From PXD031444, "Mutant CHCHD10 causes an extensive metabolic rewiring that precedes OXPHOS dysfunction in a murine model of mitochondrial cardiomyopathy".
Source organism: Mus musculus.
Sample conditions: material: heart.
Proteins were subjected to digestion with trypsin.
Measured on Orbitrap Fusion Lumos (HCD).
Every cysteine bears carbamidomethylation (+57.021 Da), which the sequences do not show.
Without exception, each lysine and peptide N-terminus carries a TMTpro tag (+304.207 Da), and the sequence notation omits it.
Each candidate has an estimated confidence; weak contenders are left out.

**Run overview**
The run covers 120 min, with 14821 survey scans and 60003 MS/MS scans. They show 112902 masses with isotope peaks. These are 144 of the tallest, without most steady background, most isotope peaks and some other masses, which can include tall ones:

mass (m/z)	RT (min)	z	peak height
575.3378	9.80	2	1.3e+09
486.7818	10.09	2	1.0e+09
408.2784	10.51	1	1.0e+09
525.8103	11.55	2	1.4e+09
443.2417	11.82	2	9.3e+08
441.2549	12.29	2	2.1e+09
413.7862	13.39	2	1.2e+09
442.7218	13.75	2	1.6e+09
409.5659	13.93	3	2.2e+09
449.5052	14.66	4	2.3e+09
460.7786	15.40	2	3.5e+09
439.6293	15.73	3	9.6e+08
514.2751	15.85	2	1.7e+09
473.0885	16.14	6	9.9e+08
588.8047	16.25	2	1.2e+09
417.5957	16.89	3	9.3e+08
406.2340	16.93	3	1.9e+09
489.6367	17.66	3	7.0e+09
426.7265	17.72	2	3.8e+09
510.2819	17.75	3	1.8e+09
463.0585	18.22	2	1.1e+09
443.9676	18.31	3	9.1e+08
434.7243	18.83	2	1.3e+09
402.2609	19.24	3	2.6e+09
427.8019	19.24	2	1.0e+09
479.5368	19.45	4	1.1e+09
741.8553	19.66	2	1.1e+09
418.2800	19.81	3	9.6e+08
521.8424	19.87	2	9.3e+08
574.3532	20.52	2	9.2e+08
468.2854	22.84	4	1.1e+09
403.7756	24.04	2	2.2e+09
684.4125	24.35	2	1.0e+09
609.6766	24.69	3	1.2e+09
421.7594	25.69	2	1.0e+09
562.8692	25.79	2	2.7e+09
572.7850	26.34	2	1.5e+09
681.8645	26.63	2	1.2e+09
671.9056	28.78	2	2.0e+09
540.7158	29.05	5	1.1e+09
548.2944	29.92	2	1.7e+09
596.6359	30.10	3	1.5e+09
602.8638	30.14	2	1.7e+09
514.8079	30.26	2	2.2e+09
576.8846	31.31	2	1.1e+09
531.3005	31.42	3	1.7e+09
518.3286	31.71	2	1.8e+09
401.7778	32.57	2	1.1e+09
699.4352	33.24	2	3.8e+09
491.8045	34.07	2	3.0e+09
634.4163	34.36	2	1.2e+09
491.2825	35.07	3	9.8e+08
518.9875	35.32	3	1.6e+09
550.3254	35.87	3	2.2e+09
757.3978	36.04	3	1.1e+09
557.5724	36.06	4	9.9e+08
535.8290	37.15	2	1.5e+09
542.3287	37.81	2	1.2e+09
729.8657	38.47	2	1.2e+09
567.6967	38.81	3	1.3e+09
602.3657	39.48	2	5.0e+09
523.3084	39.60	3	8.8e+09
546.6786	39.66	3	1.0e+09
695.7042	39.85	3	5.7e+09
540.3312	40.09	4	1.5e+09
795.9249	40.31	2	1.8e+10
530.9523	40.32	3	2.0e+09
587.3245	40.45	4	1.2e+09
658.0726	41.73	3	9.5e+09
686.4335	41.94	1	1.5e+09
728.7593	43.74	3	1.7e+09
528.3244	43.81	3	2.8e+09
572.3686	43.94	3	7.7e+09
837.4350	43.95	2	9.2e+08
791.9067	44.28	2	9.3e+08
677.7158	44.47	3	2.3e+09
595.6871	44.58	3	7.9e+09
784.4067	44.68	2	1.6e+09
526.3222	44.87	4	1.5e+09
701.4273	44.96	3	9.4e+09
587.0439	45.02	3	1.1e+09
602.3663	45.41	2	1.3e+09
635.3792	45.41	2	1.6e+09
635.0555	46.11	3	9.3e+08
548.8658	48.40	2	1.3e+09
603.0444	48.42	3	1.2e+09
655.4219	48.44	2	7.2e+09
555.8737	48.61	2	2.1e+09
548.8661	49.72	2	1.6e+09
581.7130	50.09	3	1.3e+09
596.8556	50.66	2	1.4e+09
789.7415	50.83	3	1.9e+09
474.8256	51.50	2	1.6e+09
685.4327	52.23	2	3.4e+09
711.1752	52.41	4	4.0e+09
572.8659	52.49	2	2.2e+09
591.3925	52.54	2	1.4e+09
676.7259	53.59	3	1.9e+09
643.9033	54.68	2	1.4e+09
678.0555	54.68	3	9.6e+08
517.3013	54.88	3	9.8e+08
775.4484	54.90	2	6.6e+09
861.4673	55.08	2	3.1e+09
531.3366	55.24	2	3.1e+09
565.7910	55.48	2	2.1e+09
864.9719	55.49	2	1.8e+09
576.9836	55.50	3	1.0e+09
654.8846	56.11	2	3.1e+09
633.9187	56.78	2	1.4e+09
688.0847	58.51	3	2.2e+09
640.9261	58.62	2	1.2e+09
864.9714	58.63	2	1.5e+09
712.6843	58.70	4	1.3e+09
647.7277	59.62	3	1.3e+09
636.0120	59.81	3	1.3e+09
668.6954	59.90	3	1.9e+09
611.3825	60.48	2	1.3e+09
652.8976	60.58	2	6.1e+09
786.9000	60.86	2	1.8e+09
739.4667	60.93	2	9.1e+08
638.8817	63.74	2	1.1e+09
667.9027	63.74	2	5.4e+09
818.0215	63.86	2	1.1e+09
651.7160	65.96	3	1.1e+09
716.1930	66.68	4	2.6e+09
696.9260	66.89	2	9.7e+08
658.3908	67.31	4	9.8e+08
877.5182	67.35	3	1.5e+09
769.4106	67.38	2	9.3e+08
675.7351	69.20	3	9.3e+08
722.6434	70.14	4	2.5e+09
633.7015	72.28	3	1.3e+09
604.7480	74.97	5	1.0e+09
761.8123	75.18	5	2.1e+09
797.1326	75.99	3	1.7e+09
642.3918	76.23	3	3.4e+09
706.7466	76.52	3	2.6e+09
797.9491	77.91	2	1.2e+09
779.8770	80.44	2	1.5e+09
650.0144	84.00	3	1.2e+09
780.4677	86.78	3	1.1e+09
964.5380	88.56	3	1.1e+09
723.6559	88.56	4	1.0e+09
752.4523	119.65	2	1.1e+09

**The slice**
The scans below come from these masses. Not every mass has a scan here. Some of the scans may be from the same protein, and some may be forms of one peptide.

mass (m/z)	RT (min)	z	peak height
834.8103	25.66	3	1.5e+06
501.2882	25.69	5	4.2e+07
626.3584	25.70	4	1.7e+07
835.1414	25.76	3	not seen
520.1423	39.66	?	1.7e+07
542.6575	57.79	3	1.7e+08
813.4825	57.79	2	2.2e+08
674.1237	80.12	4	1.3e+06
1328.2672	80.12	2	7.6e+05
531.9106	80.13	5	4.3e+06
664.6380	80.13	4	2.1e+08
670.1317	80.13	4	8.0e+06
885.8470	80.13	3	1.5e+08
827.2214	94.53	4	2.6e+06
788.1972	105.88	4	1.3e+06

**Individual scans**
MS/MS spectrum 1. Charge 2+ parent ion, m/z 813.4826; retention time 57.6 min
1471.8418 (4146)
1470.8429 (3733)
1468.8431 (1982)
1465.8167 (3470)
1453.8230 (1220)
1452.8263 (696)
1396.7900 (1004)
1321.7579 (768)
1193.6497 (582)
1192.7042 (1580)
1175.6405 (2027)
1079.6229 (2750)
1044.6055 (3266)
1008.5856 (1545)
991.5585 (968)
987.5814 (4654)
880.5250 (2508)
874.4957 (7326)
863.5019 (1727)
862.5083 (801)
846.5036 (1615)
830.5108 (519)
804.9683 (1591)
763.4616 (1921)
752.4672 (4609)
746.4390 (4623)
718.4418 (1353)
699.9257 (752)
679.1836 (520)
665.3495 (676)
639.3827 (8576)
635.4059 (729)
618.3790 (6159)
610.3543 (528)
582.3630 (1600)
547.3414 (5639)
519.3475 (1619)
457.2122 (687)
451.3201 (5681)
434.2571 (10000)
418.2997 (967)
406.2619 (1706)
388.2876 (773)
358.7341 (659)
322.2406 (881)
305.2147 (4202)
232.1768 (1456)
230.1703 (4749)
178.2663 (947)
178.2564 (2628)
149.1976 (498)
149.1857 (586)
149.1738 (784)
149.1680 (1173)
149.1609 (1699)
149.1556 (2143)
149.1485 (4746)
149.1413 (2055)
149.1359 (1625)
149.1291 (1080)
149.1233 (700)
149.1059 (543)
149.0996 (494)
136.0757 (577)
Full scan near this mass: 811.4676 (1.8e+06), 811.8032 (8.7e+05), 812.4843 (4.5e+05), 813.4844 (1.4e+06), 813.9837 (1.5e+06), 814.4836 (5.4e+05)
Identified fragments: {"y1": 451.3201, "y2": 582.3630, "y3": 639.3827, "y4": 752.4672, "y5": 880.5250, "y6": 1008.5856, "y7": 1079.6229, "y8": 1192.7042, "b1": 434.2571, "b2": 547.3414, "b3": 618.3790, "b4": 746.4390, "b5": 874.4957, "b6": 987.5814, "b7": 1044.6055, "b8": 1175.6405, "y5-NH3": 863.5019, "y6-NH3": 991.5585, "a1": 406.2619, "a2": 519.3475, "a4": 718.4418, "a5": 846.5036, "p-NH3++": 804.9683, "cleaved tag": 305.2147}
Matches:
1. EIAQQLGMK 99%

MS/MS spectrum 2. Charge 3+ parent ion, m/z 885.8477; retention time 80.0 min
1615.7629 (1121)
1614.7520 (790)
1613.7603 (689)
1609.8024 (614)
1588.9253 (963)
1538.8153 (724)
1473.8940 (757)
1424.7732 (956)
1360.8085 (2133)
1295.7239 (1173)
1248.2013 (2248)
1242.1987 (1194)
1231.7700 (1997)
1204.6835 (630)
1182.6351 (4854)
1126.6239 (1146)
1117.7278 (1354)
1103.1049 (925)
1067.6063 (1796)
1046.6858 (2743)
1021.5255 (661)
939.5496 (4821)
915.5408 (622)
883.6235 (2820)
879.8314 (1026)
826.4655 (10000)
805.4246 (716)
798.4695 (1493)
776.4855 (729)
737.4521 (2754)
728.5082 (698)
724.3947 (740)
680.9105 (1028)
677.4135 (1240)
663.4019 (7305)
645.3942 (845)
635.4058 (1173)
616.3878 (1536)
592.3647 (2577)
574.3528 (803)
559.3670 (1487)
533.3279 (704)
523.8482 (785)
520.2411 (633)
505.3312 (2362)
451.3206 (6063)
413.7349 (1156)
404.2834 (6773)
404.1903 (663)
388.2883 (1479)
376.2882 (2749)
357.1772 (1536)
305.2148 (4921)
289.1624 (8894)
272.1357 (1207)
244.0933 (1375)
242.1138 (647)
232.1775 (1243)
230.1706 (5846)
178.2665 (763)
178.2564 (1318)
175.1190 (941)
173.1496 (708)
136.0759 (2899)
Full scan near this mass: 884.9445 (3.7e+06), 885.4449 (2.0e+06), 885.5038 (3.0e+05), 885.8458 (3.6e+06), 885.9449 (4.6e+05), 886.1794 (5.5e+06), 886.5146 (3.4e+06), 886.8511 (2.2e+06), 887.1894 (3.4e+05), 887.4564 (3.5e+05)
Identified fragments: {"y1": 451.3206, "y2": 883.6235, "y3": 1046.6858, "y3++": 523.8482, "y4": 1117.7278, "y4++": 559.3670, "y5": 1231.7700, "y5++": 616.3878, "y6": 1360.8085, "y6++": 680.9105, "y7": 1473.8940, "y7++": 737.4521, "y8": 1588.9253, "y10++": 915.5408, "y14++": 1126.6239, "b1": 404.2834, "b2": 505.3312, "b3": 592.3647, "b4": 663.4019, "b5": 826.4655, "b6": 939.5496, "b7": 1067.6063, "b8": 1182.6351, "b9": 1295.7239, "b10": 1424.7732, "b11": 1538.8153, "b14++": 1103.1049, "b3-H2O": 574.3528, "b4-H2O": 645.3942, "a1": 376.2882, "a4": 635.4058, "a5": 798.4695, "internal-QD": 244.0933, "internal-LQD": 357.1772, "internal-YLQD": 520.2411, "immonium Y": 136.0759, "cleaved tag": 305.2148}
Matches:
1. VTSAYLQDIENAYKK 99%

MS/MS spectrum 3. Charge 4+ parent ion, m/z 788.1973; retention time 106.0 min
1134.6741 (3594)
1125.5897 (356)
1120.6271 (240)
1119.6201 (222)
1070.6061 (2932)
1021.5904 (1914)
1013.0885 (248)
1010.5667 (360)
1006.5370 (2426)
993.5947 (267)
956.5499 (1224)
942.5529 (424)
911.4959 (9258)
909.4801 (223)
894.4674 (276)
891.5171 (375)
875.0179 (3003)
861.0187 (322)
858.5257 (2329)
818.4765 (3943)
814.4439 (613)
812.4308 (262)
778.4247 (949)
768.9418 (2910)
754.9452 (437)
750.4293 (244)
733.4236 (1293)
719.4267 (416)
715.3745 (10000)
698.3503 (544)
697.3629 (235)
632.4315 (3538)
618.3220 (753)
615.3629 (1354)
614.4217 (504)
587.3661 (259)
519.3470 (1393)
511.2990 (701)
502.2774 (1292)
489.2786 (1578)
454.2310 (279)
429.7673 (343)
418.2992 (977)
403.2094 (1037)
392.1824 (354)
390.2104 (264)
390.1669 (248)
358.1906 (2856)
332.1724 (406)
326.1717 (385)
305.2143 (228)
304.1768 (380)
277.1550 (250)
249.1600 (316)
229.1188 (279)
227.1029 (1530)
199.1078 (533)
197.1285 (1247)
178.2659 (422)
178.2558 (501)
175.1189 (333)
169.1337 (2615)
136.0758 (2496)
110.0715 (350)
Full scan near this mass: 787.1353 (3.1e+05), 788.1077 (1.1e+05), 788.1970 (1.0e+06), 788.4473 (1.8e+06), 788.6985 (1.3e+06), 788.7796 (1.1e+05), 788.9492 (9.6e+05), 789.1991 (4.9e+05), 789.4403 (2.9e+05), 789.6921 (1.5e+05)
Identified fragments: {"y1": 175.1189, "y3": 390.2104, "y4": 489.2786, "y5": 618.3220, "y6": 715.3745, "y6++": 358.1906, "y7": 814.4439, "y8": 911.4959, "y9": 1010.5667, "y10": 1125.5897, "b1": 418.2992, "b2": 519.3470, "b3": 632.4315, "b5": 858.5257, "b6": 1021.5904, "b7": 1134.6741, "b10++": 733.4236, "b11++": 768.9418, "b12++": 818.4765, "b13++": 875.0179, "b14++": 956.5499, "b15++": 1013.0885, "b16++": 1070.6061, "y6-H2O": 697.3629, "y6-NH3": 698.3503, "y8-NH3": 894.4674, "b3-H2O": 614.4217, "a6": 993.5947, "internal-VP-CO": 169.1337, "internal-VP": 197.1285, "internal-PE-CO": 199.1078, "internal-PE": 227.1029, "internal-ID": 229.1188, "internal-YL-CO": 249.1600, "internal-YL": 277.1550, "internal-VPE": 326.1717, "internal-PPH": 332.1724, "internal-PEY": 390.1669, "internal-YID": 392.1824, "internal-PPHA": 403.2094, "internal-PEVQ": 454.2310, "internal-PPHAV": 502.2774, "internal-PPHAVI": 615.3629, "immonium H": 110.0715, "immonium Y": 136.0758, "cleaved tag": 305.2143}
Matches:
1. LTLPEYLPPHAVIYIDVPVPEVQSR 99%

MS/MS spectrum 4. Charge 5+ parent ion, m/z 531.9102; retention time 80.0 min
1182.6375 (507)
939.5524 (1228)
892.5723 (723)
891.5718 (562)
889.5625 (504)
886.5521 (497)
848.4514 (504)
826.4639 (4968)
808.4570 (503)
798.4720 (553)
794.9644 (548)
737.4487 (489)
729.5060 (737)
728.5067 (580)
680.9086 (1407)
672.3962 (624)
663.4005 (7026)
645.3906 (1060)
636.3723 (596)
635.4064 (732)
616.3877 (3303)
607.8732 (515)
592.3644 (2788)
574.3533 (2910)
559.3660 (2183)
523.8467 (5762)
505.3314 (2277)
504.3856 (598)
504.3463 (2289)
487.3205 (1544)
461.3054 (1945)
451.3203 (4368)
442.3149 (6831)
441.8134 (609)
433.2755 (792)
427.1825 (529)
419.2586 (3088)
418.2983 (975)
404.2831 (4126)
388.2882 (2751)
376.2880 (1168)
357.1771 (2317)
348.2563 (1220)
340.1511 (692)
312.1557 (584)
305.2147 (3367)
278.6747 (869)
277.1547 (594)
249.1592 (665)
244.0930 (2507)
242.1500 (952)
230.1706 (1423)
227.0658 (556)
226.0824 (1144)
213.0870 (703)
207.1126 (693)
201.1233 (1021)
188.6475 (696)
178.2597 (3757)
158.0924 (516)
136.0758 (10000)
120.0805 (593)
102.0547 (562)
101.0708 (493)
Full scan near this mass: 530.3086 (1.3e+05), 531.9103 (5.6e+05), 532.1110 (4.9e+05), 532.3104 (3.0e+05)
The same neutral mass as scan 2, at another charge and at about the same time. Recurring here: scan 2's b6, b8, y1, y3++, y4++, y5++, y6++ and y7++.
Identified fragments: {"y1": 451.3203, "y2++": 442.3149, "y3++": 523.8467, "y4++": 559.3660, "y5++": 616.3877, "y6++": 680.9086, "y7++": 737.4487, "y8++": 794.9644, "b1": 404.2831, "b2": 505.3314, "b3": 592.3644, "b4": 663.4005, "b5": 826.4639, "b6": 939.5524, "b8": 1182.6375, "y5-NH3++": 607.8732, "y6-NH3++": 672.3962, "b2-H2O": 487.3205, "b3-H2O": 574.3533, "b4-H2O": 645.3906, "b5-H2O": 808.4570, "a1": 376.2880, "a4": 635.4064, "a5": 798.4720, "internal-LQ": 242.1500, "internal-QD": 244.0930, "internal-YL-CO": 249.1592, "internal-YL": 277.1547, "internal-LQD": 357.1771, "immonium Q": 101.0708, "immonium E": 102.0547, "immonium Y": 136.0758, "cleaved tag": 305.2147}
Matches:
1. VTSAYLQDIENAYKK 99%

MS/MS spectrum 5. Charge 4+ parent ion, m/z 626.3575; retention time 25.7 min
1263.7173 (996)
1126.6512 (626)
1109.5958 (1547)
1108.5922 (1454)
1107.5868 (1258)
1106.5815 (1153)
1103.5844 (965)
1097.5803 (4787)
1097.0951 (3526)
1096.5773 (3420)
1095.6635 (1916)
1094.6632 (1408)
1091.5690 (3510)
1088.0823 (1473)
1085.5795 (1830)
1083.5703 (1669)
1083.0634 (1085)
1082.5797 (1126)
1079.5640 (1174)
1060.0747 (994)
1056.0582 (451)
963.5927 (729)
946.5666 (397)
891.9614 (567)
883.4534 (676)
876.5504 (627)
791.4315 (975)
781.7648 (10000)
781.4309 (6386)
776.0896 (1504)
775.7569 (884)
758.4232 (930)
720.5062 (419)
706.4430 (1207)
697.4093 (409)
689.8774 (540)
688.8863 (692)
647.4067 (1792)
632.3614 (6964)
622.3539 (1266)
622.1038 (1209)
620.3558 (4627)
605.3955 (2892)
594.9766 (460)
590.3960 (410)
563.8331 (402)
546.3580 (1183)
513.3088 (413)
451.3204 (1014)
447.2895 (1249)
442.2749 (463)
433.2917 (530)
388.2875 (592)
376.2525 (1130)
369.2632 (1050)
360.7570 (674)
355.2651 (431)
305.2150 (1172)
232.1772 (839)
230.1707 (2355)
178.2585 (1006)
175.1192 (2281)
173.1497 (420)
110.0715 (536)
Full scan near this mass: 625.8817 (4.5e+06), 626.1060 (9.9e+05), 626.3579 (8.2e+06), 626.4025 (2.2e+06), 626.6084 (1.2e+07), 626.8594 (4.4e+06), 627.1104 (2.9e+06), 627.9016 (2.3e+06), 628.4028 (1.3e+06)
Identified fragments: {"y1": 175.1192, "y3": 720.5062, "y3++": 360.7570, "y5": 963.5927, "y6": 1126.6512, "y6++": 563.8331, "y7": 1263.7173, "y7++": 632.3614, "y8++": 689.8774, "y11++": 883.4534, "b1++": 369.2632, "b2++": 433.2917, "b3++": 513.3088, "b5++": 620.3558, "b6++": 688.8863, "b9++": 891.9614, "b9+++": 594.9766, "y2-NH3": 590.3960, "y5-NH3": 946.5666, "p-NH3++++": 622.1038, "immonium H": 110.0715, "cleaved tag": 305.2150, "p-NH3++++ isotope": 622.3539}
Matches:
1. KQCVDHYNEIKR 99%

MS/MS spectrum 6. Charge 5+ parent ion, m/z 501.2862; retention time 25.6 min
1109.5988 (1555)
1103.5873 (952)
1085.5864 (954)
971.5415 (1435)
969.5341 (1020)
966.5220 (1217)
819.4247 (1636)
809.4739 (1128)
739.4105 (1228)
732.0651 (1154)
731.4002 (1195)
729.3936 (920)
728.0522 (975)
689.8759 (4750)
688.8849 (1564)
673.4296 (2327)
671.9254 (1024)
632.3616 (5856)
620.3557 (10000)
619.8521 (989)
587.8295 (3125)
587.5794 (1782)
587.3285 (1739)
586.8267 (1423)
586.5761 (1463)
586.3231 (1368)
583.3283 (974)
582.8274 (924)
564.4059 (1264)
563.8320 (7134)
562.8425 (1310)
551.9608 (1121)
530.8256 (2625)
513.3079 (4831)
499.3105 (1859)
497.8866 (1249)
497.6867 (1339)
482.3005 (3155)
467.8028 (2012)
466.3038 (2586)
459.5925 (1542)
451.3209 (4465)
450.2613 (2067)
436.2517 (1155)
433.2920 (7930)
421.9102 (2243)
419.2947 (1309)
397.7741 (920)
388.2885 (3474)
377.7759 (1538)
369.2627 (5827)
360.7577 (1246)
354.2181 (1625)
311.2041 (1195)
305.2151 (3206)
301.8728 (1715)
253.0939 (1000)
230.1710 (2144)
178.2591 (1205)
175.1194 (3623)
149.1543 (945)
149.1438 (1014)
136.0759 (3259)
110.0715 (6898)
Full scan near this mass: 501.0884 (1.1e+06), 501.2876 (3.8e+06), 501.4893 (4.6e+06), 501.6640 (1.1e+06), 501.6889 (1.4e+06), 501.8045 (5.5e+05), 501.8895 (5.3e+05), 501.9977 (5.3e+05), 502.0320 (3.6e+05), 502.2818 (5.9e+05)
Same neutral mass as scan 5, at another charge and at about the same time. Recurring here: scan 5's b3++, b5++, b6++, y1, y3++, y6++, y7++ and y8++.
Identified fragments: {"y1": 175.1194, "y3++": 360.7577, "y5++": 482.3005, "y6++": 563.8320, "y7++": 632.3616, "y7+++": 421.9102, "y8++": 689.8759, "y9++": 739.4105, "y10++": 819.4247, "b1++": 369.2627, "b2++": 433.2920, "b3++": 513.3079, "b4++": 562.8425, "b5++": 620.3557, "b6++": 688.8849, "b6+++": 459.5925, "b8+++": 551.9608, "p-H2O^5": 497.6867, "p-NH3^5": 497.8866, "internal-DH": 253.0939, "immonium H": 110.0715, "immonium Y": 136.0759, "cleaved tag": 305.2151}
Matches:
1. KQCVDHYNEIKR 99%

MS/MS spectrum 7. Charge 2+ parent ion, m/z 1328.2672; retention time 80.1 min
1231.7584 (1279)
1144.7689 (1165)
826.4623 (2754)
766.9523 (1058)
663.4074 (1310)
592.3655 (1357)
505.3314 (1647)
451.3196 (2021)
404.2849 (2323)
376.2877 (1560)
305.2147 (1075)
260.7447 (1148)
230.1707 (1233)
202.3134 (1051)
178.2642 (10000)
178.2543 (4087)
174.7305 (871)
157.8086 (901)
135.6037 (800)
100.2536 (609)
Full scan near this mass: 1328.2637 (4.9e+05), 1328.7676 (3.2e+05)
The same neutral mass as scan 2, in a different charge state and at about the same time. The peaks in common include that scan's b1, b2, b3, b4, b5, y1 and y5.
Identified fragments: {"y1": 451.3196, "y5": 1231.7584, "b1": 404.2849, "b2": 505.3314, "b3": 592.3655, "b4": 663.4074, "b5": 826.4623, "a1": 376.2877, "cleaved tag": 305.2147}
Matches:
1. VTSAYLQDIENAYKK 99%

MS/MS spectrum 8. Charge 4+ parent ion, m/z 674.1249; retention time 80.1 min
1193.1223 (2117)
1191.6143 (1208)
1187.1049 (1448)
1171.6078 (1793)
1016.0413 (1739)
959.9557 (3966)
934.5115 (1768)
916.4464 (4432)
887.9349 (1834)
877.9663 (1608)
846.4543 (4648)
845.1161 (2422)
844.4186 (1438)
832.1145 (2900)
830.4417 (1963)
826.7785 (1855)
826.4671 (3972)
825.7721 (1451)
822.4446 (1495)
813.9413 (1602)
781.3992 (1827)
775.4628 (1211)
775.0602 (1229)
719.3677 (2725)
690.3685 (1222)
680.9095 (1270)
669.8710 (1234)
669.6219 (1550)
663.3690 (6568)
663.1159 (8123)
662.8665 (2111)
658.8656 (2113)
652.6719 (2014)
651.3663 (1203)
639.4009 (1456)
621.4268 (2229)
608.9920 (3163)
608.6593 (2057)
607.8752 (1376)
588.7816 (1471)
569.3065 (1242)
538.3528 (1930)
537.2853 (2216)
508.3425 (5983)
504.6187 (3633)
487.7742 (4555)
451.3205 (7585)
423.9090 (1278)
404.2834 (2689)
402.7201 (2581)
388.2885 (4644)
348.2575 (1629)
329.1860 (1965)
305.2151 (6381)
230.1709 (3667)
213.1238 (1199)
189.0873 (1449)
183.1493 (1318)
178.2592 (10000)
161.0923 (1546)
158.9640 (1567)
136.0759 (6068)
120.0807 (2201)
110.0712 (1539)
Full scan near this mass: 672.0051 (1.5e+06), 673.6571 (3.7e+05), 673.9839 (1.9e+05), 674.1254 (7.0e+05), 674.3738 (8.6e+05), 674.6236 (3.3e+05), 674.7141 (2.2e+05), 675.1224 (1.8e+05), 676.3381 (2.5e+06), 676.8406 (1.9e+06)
Relative to scan 2, the neutral mass is about 37.95 Da heavier. Shared peaks include scan 2's b1, b5, y1 and y6++. Shifted by that mass, divided by the ion's charge: scan 2's y10++ to 934.5115.
Identified fragments: {"y1": 451.3205, "y6++": 680.9095, "y8++": 813.9413, "y9++": 877.9663, "y10++": 934.5115, "y11++": 1016.0413, "b1": 404.2834, "b5": 826.4671, "y5-NH3++": 607.8752, "p-H2O++++": 669.6219, "p-NH3++++": 669.8710, "immonium Y": 136.0759, "cleaved tag": 305.2151}
Matches:
1. VTSAYLQDIENAYKK plus a potassium ion in place of a proton (+37.956 Da), site not determined 90%

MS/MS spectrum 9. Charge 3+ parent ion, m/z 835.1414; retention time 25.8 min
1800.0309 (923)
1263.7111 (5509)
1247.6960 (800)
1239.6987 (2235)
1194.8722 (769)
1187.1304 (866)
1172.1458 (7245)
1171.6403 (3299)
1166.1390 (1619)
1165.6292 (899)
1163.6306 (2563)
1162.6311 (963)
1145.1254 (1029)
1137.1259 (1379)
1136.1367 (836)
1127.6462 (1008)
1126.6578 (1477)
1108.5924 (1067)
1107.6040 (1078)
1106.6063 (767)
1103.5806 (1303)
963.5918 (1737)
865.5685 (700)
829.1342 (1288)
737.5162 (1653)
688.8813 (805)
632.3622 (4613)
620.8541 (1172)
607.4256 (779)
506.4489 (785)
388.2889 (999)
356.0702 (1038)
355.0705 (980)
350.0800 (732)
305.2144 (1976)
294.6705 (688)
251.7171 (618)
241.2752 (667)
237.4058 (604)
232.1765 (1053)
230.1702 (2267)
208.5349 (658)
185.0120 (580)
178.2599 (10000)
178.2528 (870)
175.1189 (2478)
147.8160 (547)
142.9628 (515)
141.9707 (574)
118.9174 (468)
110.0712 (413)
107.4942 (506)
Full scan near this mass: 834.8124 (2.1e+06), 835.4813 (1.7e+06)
Identified fragments: {"y1": 175.1189, "y2": 607.4256, "y5": 963.5918, "y6": 1126.6578, "y7": 1263.7111, "y7++": 632.3622, "b1": 737.5162, "b2": 865.5685, "b5": 1239.6987, "b6++": 688.8813, "p-NH3+++": 829.1342, "immonium H": 110.0712, "cleaved tag": 305.2144}
Matches:
1. KQCVDHYNEIKR picked at isotope +1 99%

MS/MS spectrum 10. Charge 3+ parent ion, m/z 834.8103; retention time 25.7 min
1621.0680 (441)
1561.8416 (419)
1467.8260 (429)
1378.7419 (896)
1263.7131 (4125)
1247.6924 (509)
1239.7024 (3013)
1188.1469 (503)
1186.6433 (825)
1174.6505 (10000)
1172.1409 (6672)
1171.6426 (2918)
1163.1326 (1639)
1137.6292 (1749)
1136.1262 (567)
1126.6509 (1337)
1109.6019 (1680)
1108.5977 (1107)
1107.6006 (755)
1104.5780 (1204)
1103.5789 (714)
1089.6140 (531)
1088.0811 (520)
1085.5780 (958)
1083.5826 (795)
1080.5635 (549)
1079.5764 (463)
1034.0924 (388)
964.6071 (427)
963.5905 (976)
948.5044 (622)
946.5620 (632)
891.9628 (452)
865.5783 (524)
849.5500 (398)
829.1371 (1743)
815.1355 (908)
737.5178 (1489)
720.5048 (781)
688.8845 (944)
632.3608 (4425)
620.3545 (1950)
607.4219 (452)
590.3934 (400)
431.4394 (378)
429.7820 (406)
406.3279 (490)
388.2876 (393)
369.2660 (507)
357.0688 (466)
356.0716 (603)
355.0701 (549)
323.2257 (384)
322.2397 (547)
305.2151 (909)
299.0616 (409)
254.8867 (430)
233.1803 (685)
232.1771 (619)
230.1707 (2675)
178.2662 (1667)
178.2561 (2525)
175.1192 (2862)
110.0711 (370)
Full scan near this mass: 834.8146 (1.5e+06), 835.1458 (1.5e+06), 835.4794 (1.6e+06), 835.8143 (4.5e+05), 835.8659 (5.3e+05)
The same neutral mass as scan 5, at another charge and at about the same time. The peaks in common include that scan's b6++, b9++, y1, y3, y5, y6, y7 and y7++.
Identified fragments: {"y1": 175.1192, "y2": 607.4219, "y3": 720.5048, "y4": 849.5500, "y5": 963.5905, "y6": 1126.6509, "y7": 1263.7131, "y7++": 632.3608, "y8": 1378.7419, "b1": 737.5178, "b1++": 369.2660, "b2": 865.5783, "b5": 1239.7024, "b5++": 620.3545, "b6++": 688.8845, "b9++": 891.9628, "b10++": 948.5044, "y2-NH3": 590.3934, "y5-NH3": 946.5620, "p-NH3+++": 829.1371, "immonium H": 110.0711, "cleaved tag": 305.2151}
Matches:
1. KQCVDHYNEIKR 99%

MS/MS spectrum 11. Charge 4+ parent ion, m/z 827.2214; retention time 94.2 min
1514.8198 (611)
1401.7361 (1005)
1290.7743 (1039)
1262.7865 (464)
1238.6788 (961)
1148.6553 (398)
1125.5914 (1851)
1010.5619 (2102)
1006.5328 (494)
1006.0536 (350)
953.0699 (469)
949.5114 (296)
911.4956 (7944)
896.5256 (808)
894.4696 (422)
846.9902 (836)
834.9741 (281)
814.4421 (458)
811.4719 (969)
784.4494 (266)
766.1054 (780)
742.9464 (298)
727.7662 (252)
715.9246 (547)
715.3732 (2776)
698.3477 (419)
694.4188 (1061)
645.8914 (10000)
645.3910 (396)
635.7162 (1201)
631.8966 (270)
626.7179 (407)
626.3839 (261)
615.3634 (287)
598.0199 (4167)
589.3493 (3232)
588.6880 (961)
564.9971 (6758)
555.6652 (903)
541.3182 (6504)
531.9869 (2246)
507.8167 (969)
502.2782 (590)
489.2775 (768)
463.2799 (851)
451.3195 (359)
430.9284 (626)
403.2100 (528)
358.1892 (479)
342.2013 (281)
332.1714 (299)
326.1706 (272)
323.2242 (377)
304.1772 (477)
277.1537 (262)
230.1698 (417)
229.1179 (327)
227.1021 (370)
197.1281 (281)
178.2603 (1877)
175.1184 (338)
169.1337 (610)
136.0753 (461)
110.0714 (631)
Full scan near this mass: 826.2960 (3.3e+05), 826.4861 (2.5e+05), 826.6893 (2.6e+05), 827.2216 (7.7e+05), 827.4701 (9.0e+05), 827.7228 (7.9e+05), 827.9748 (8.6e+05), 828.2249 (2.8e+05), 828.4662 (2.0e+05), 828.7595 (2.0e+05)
Against scan 3, this peptide measures about 156.10 Da heavier. Shared peaks include scan 3's y1, y4, y6, y6++, y7, y8, y9 and y10. Moved by the same mass, divided by the ion's charge: scan 3's b7 to 1290.7743 (b8 here), b10++ to 811.4719 (b11++ here), b11++ to 846.9902 (b12++ here), b12++ to 896.5256 (b13++ here), b13++ to 953.0699 (b14++ here).
Identified fragments: {"y1": 175.1184, "y4": 489.2775, "y6": 715.3732, "y6++": 358.1892, "y7": 814.4421, "y8": 911.4956, "y9": 1010.5619, "y10": 1125.5914, "y11": 1238.6788, "y12": 1401.7361, "y13": 1514.8198, "b6++": 507.8167, "b7++": 589.3493, "b8": 1290.7743, "b8++": 645.8914, "b9++": 694.4188, "b10++": 742.9464, "b11++": 811.4719, "b11+++": 541.3182, "b12++": 846.9902, "b12+++": 564.9971, "b13++": 896.5256, "b13+++": 598.0199, "b14++": 953.0699, "b14+++": 635.7162, "b16+++": 727.7662, "b17++": 1148.6553, "b17+++": 766.1054, "y6-NH3": 698.3477, "y8-NH3": 894.4696, "a8": 1262.7865, "internal-VP-CO": 169.1337, "internal-VP": 197.1281, "internal-PE": 227.1021, "internal-ID": 229.1179, "internal-YL": 277.1537, "internal-VPE": 326.1706, "internal-PPH": 332.1714, "internal-PPHA": 403.2100, "internal-PPHAV": 502.2782, "internal-PPHAVI": 615.3634, "immonium H": 110.0714, "immonium Y": 136.0753}
Matches:
1. RLTLPEYLPPHAVIYIDVPVPEVQSR 99%

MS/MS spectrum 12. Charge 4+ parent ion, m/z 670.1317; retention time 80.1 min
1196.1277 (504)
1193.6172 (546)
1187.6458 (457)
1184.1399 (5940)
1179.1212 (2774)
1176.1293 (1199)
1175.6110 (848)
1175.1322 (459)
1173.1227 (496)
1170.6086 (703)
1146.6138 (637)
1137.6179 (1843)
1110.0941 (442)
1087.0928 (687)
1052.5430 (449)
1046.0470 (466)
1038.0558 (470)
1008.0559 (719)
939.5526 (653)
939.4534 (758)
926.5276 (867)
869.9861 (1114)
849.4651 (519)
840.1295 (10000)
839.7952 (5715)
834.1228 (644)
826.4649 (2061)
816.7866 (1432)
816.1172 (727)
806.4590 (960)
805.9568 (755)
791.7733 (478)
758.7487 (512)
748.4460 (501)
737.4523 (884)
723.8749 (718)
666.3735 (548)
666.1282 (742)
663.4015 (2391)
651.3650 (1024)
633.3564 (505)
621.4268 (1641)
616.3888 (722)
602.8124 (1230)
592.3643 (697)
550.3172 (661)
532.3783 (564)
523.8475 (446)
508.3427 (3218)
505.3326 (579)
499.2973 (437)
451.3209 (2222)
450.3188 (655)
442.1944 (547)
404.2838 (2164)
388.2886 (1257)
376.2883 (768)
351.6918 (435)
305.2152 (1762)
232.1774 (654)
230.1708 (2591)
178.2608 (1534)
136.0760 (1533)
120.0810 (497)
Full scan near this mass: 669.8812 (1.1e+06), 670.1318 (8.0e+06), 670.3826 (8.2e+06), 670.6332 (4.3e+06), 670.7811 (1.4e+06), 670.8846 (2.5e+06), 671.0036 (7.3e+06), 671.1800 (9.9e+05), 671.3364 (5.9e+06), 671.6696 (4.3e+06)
Against scan 2, the neutral mass is about 21.98 Da heavier. Shared peaks include scan 2's b3, b4, b5, b6, y1, y3++, y5++ and y7++. Shifted by that mass, divided by the ion's charge: that scan's y10++ to 926.5276, y14++ to 1137.6179.
Identified fragments: {"y1": 451.3209, "y3++": 523.8475, "y5++": 616.3888, "y7++": 737.4523, "y8++": 805.9568, "y9++": 869.9861, "y10++": 926.5276, "y11++": 1008.0559, "y13++": 1087.0928, "y14++": 1137.6179, "y14+++": 758.7487, "b1": 404.2838, "b2": 505.3326, "b3": 592.3643, "b4": 663.4015, "b5": 826.4649, "b6": 939.5526, "a1": 376.2883, "immonium Y": 136.0760, "cleaved tag": 305.2152, "y8++ isotope": 806.4590}
Matches:
1. VTSAYLQDIENAYKK with a sodium ion in place of a proton (+21.982 Da) (unlocalised) 90%

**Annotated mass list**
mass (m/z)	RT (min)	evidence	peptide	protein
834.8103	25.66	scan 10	KQCVDHYNEIKR	Ndufa10
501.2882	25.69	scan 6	KQCVDHYNEIKR	Ndufa10
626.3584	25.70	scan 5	KQCVDHYNEIKR	Ndufa10
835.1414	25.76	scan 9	KQCVDHYNEIKR picked at isotope +1	Ndufa10
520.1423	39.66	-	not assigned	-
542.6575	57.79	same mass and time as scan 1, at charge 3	EIAQQLGMK	Ndufa10
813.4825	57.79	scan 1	EIAQQLGMK	Ndufa10
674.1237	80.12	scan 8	VTSAYLQDIENAYKK + a potassium ion in place of a proton (+37.956 Da) (site open)	Ndufa10
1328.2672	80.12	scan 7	VTSAYLQDIENAYKK	Ndufa10
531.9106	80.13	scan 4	VTSAYLQDIENAYKK	Ndufa10
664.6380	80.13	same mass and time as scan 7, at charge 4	VTSAYLQDIENAYKK	Ndufa10
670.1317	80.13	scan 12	VTSAYLQDIENAYKK with a sodium ion in place of a proton (+21.982 Da) (unlocalised)	Ndufa10
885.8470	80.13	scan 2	VTSAYLQDIENAYKK	Ndufa10
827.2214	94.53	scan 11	RLTLPEYLPPHAVIYIDVPVPEVQSR	Ndufa10
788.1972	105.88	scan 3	LTLPEYLPPHAVIYIDVPVPEVQSR	Ndufa10

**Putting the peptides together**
- Scans 1, 2, 3, 4, 5, 6, 7, 8, 9, 10, 11 and 12: 5 peptides of NADH dehydrogenase [ubiquinone] 1 alpha subcomplex subunit 10, mitochondrial (Ndufa10, Q99LC3). These scans cover residues 76-84, 181-217 and 229-243 of its 355 residues.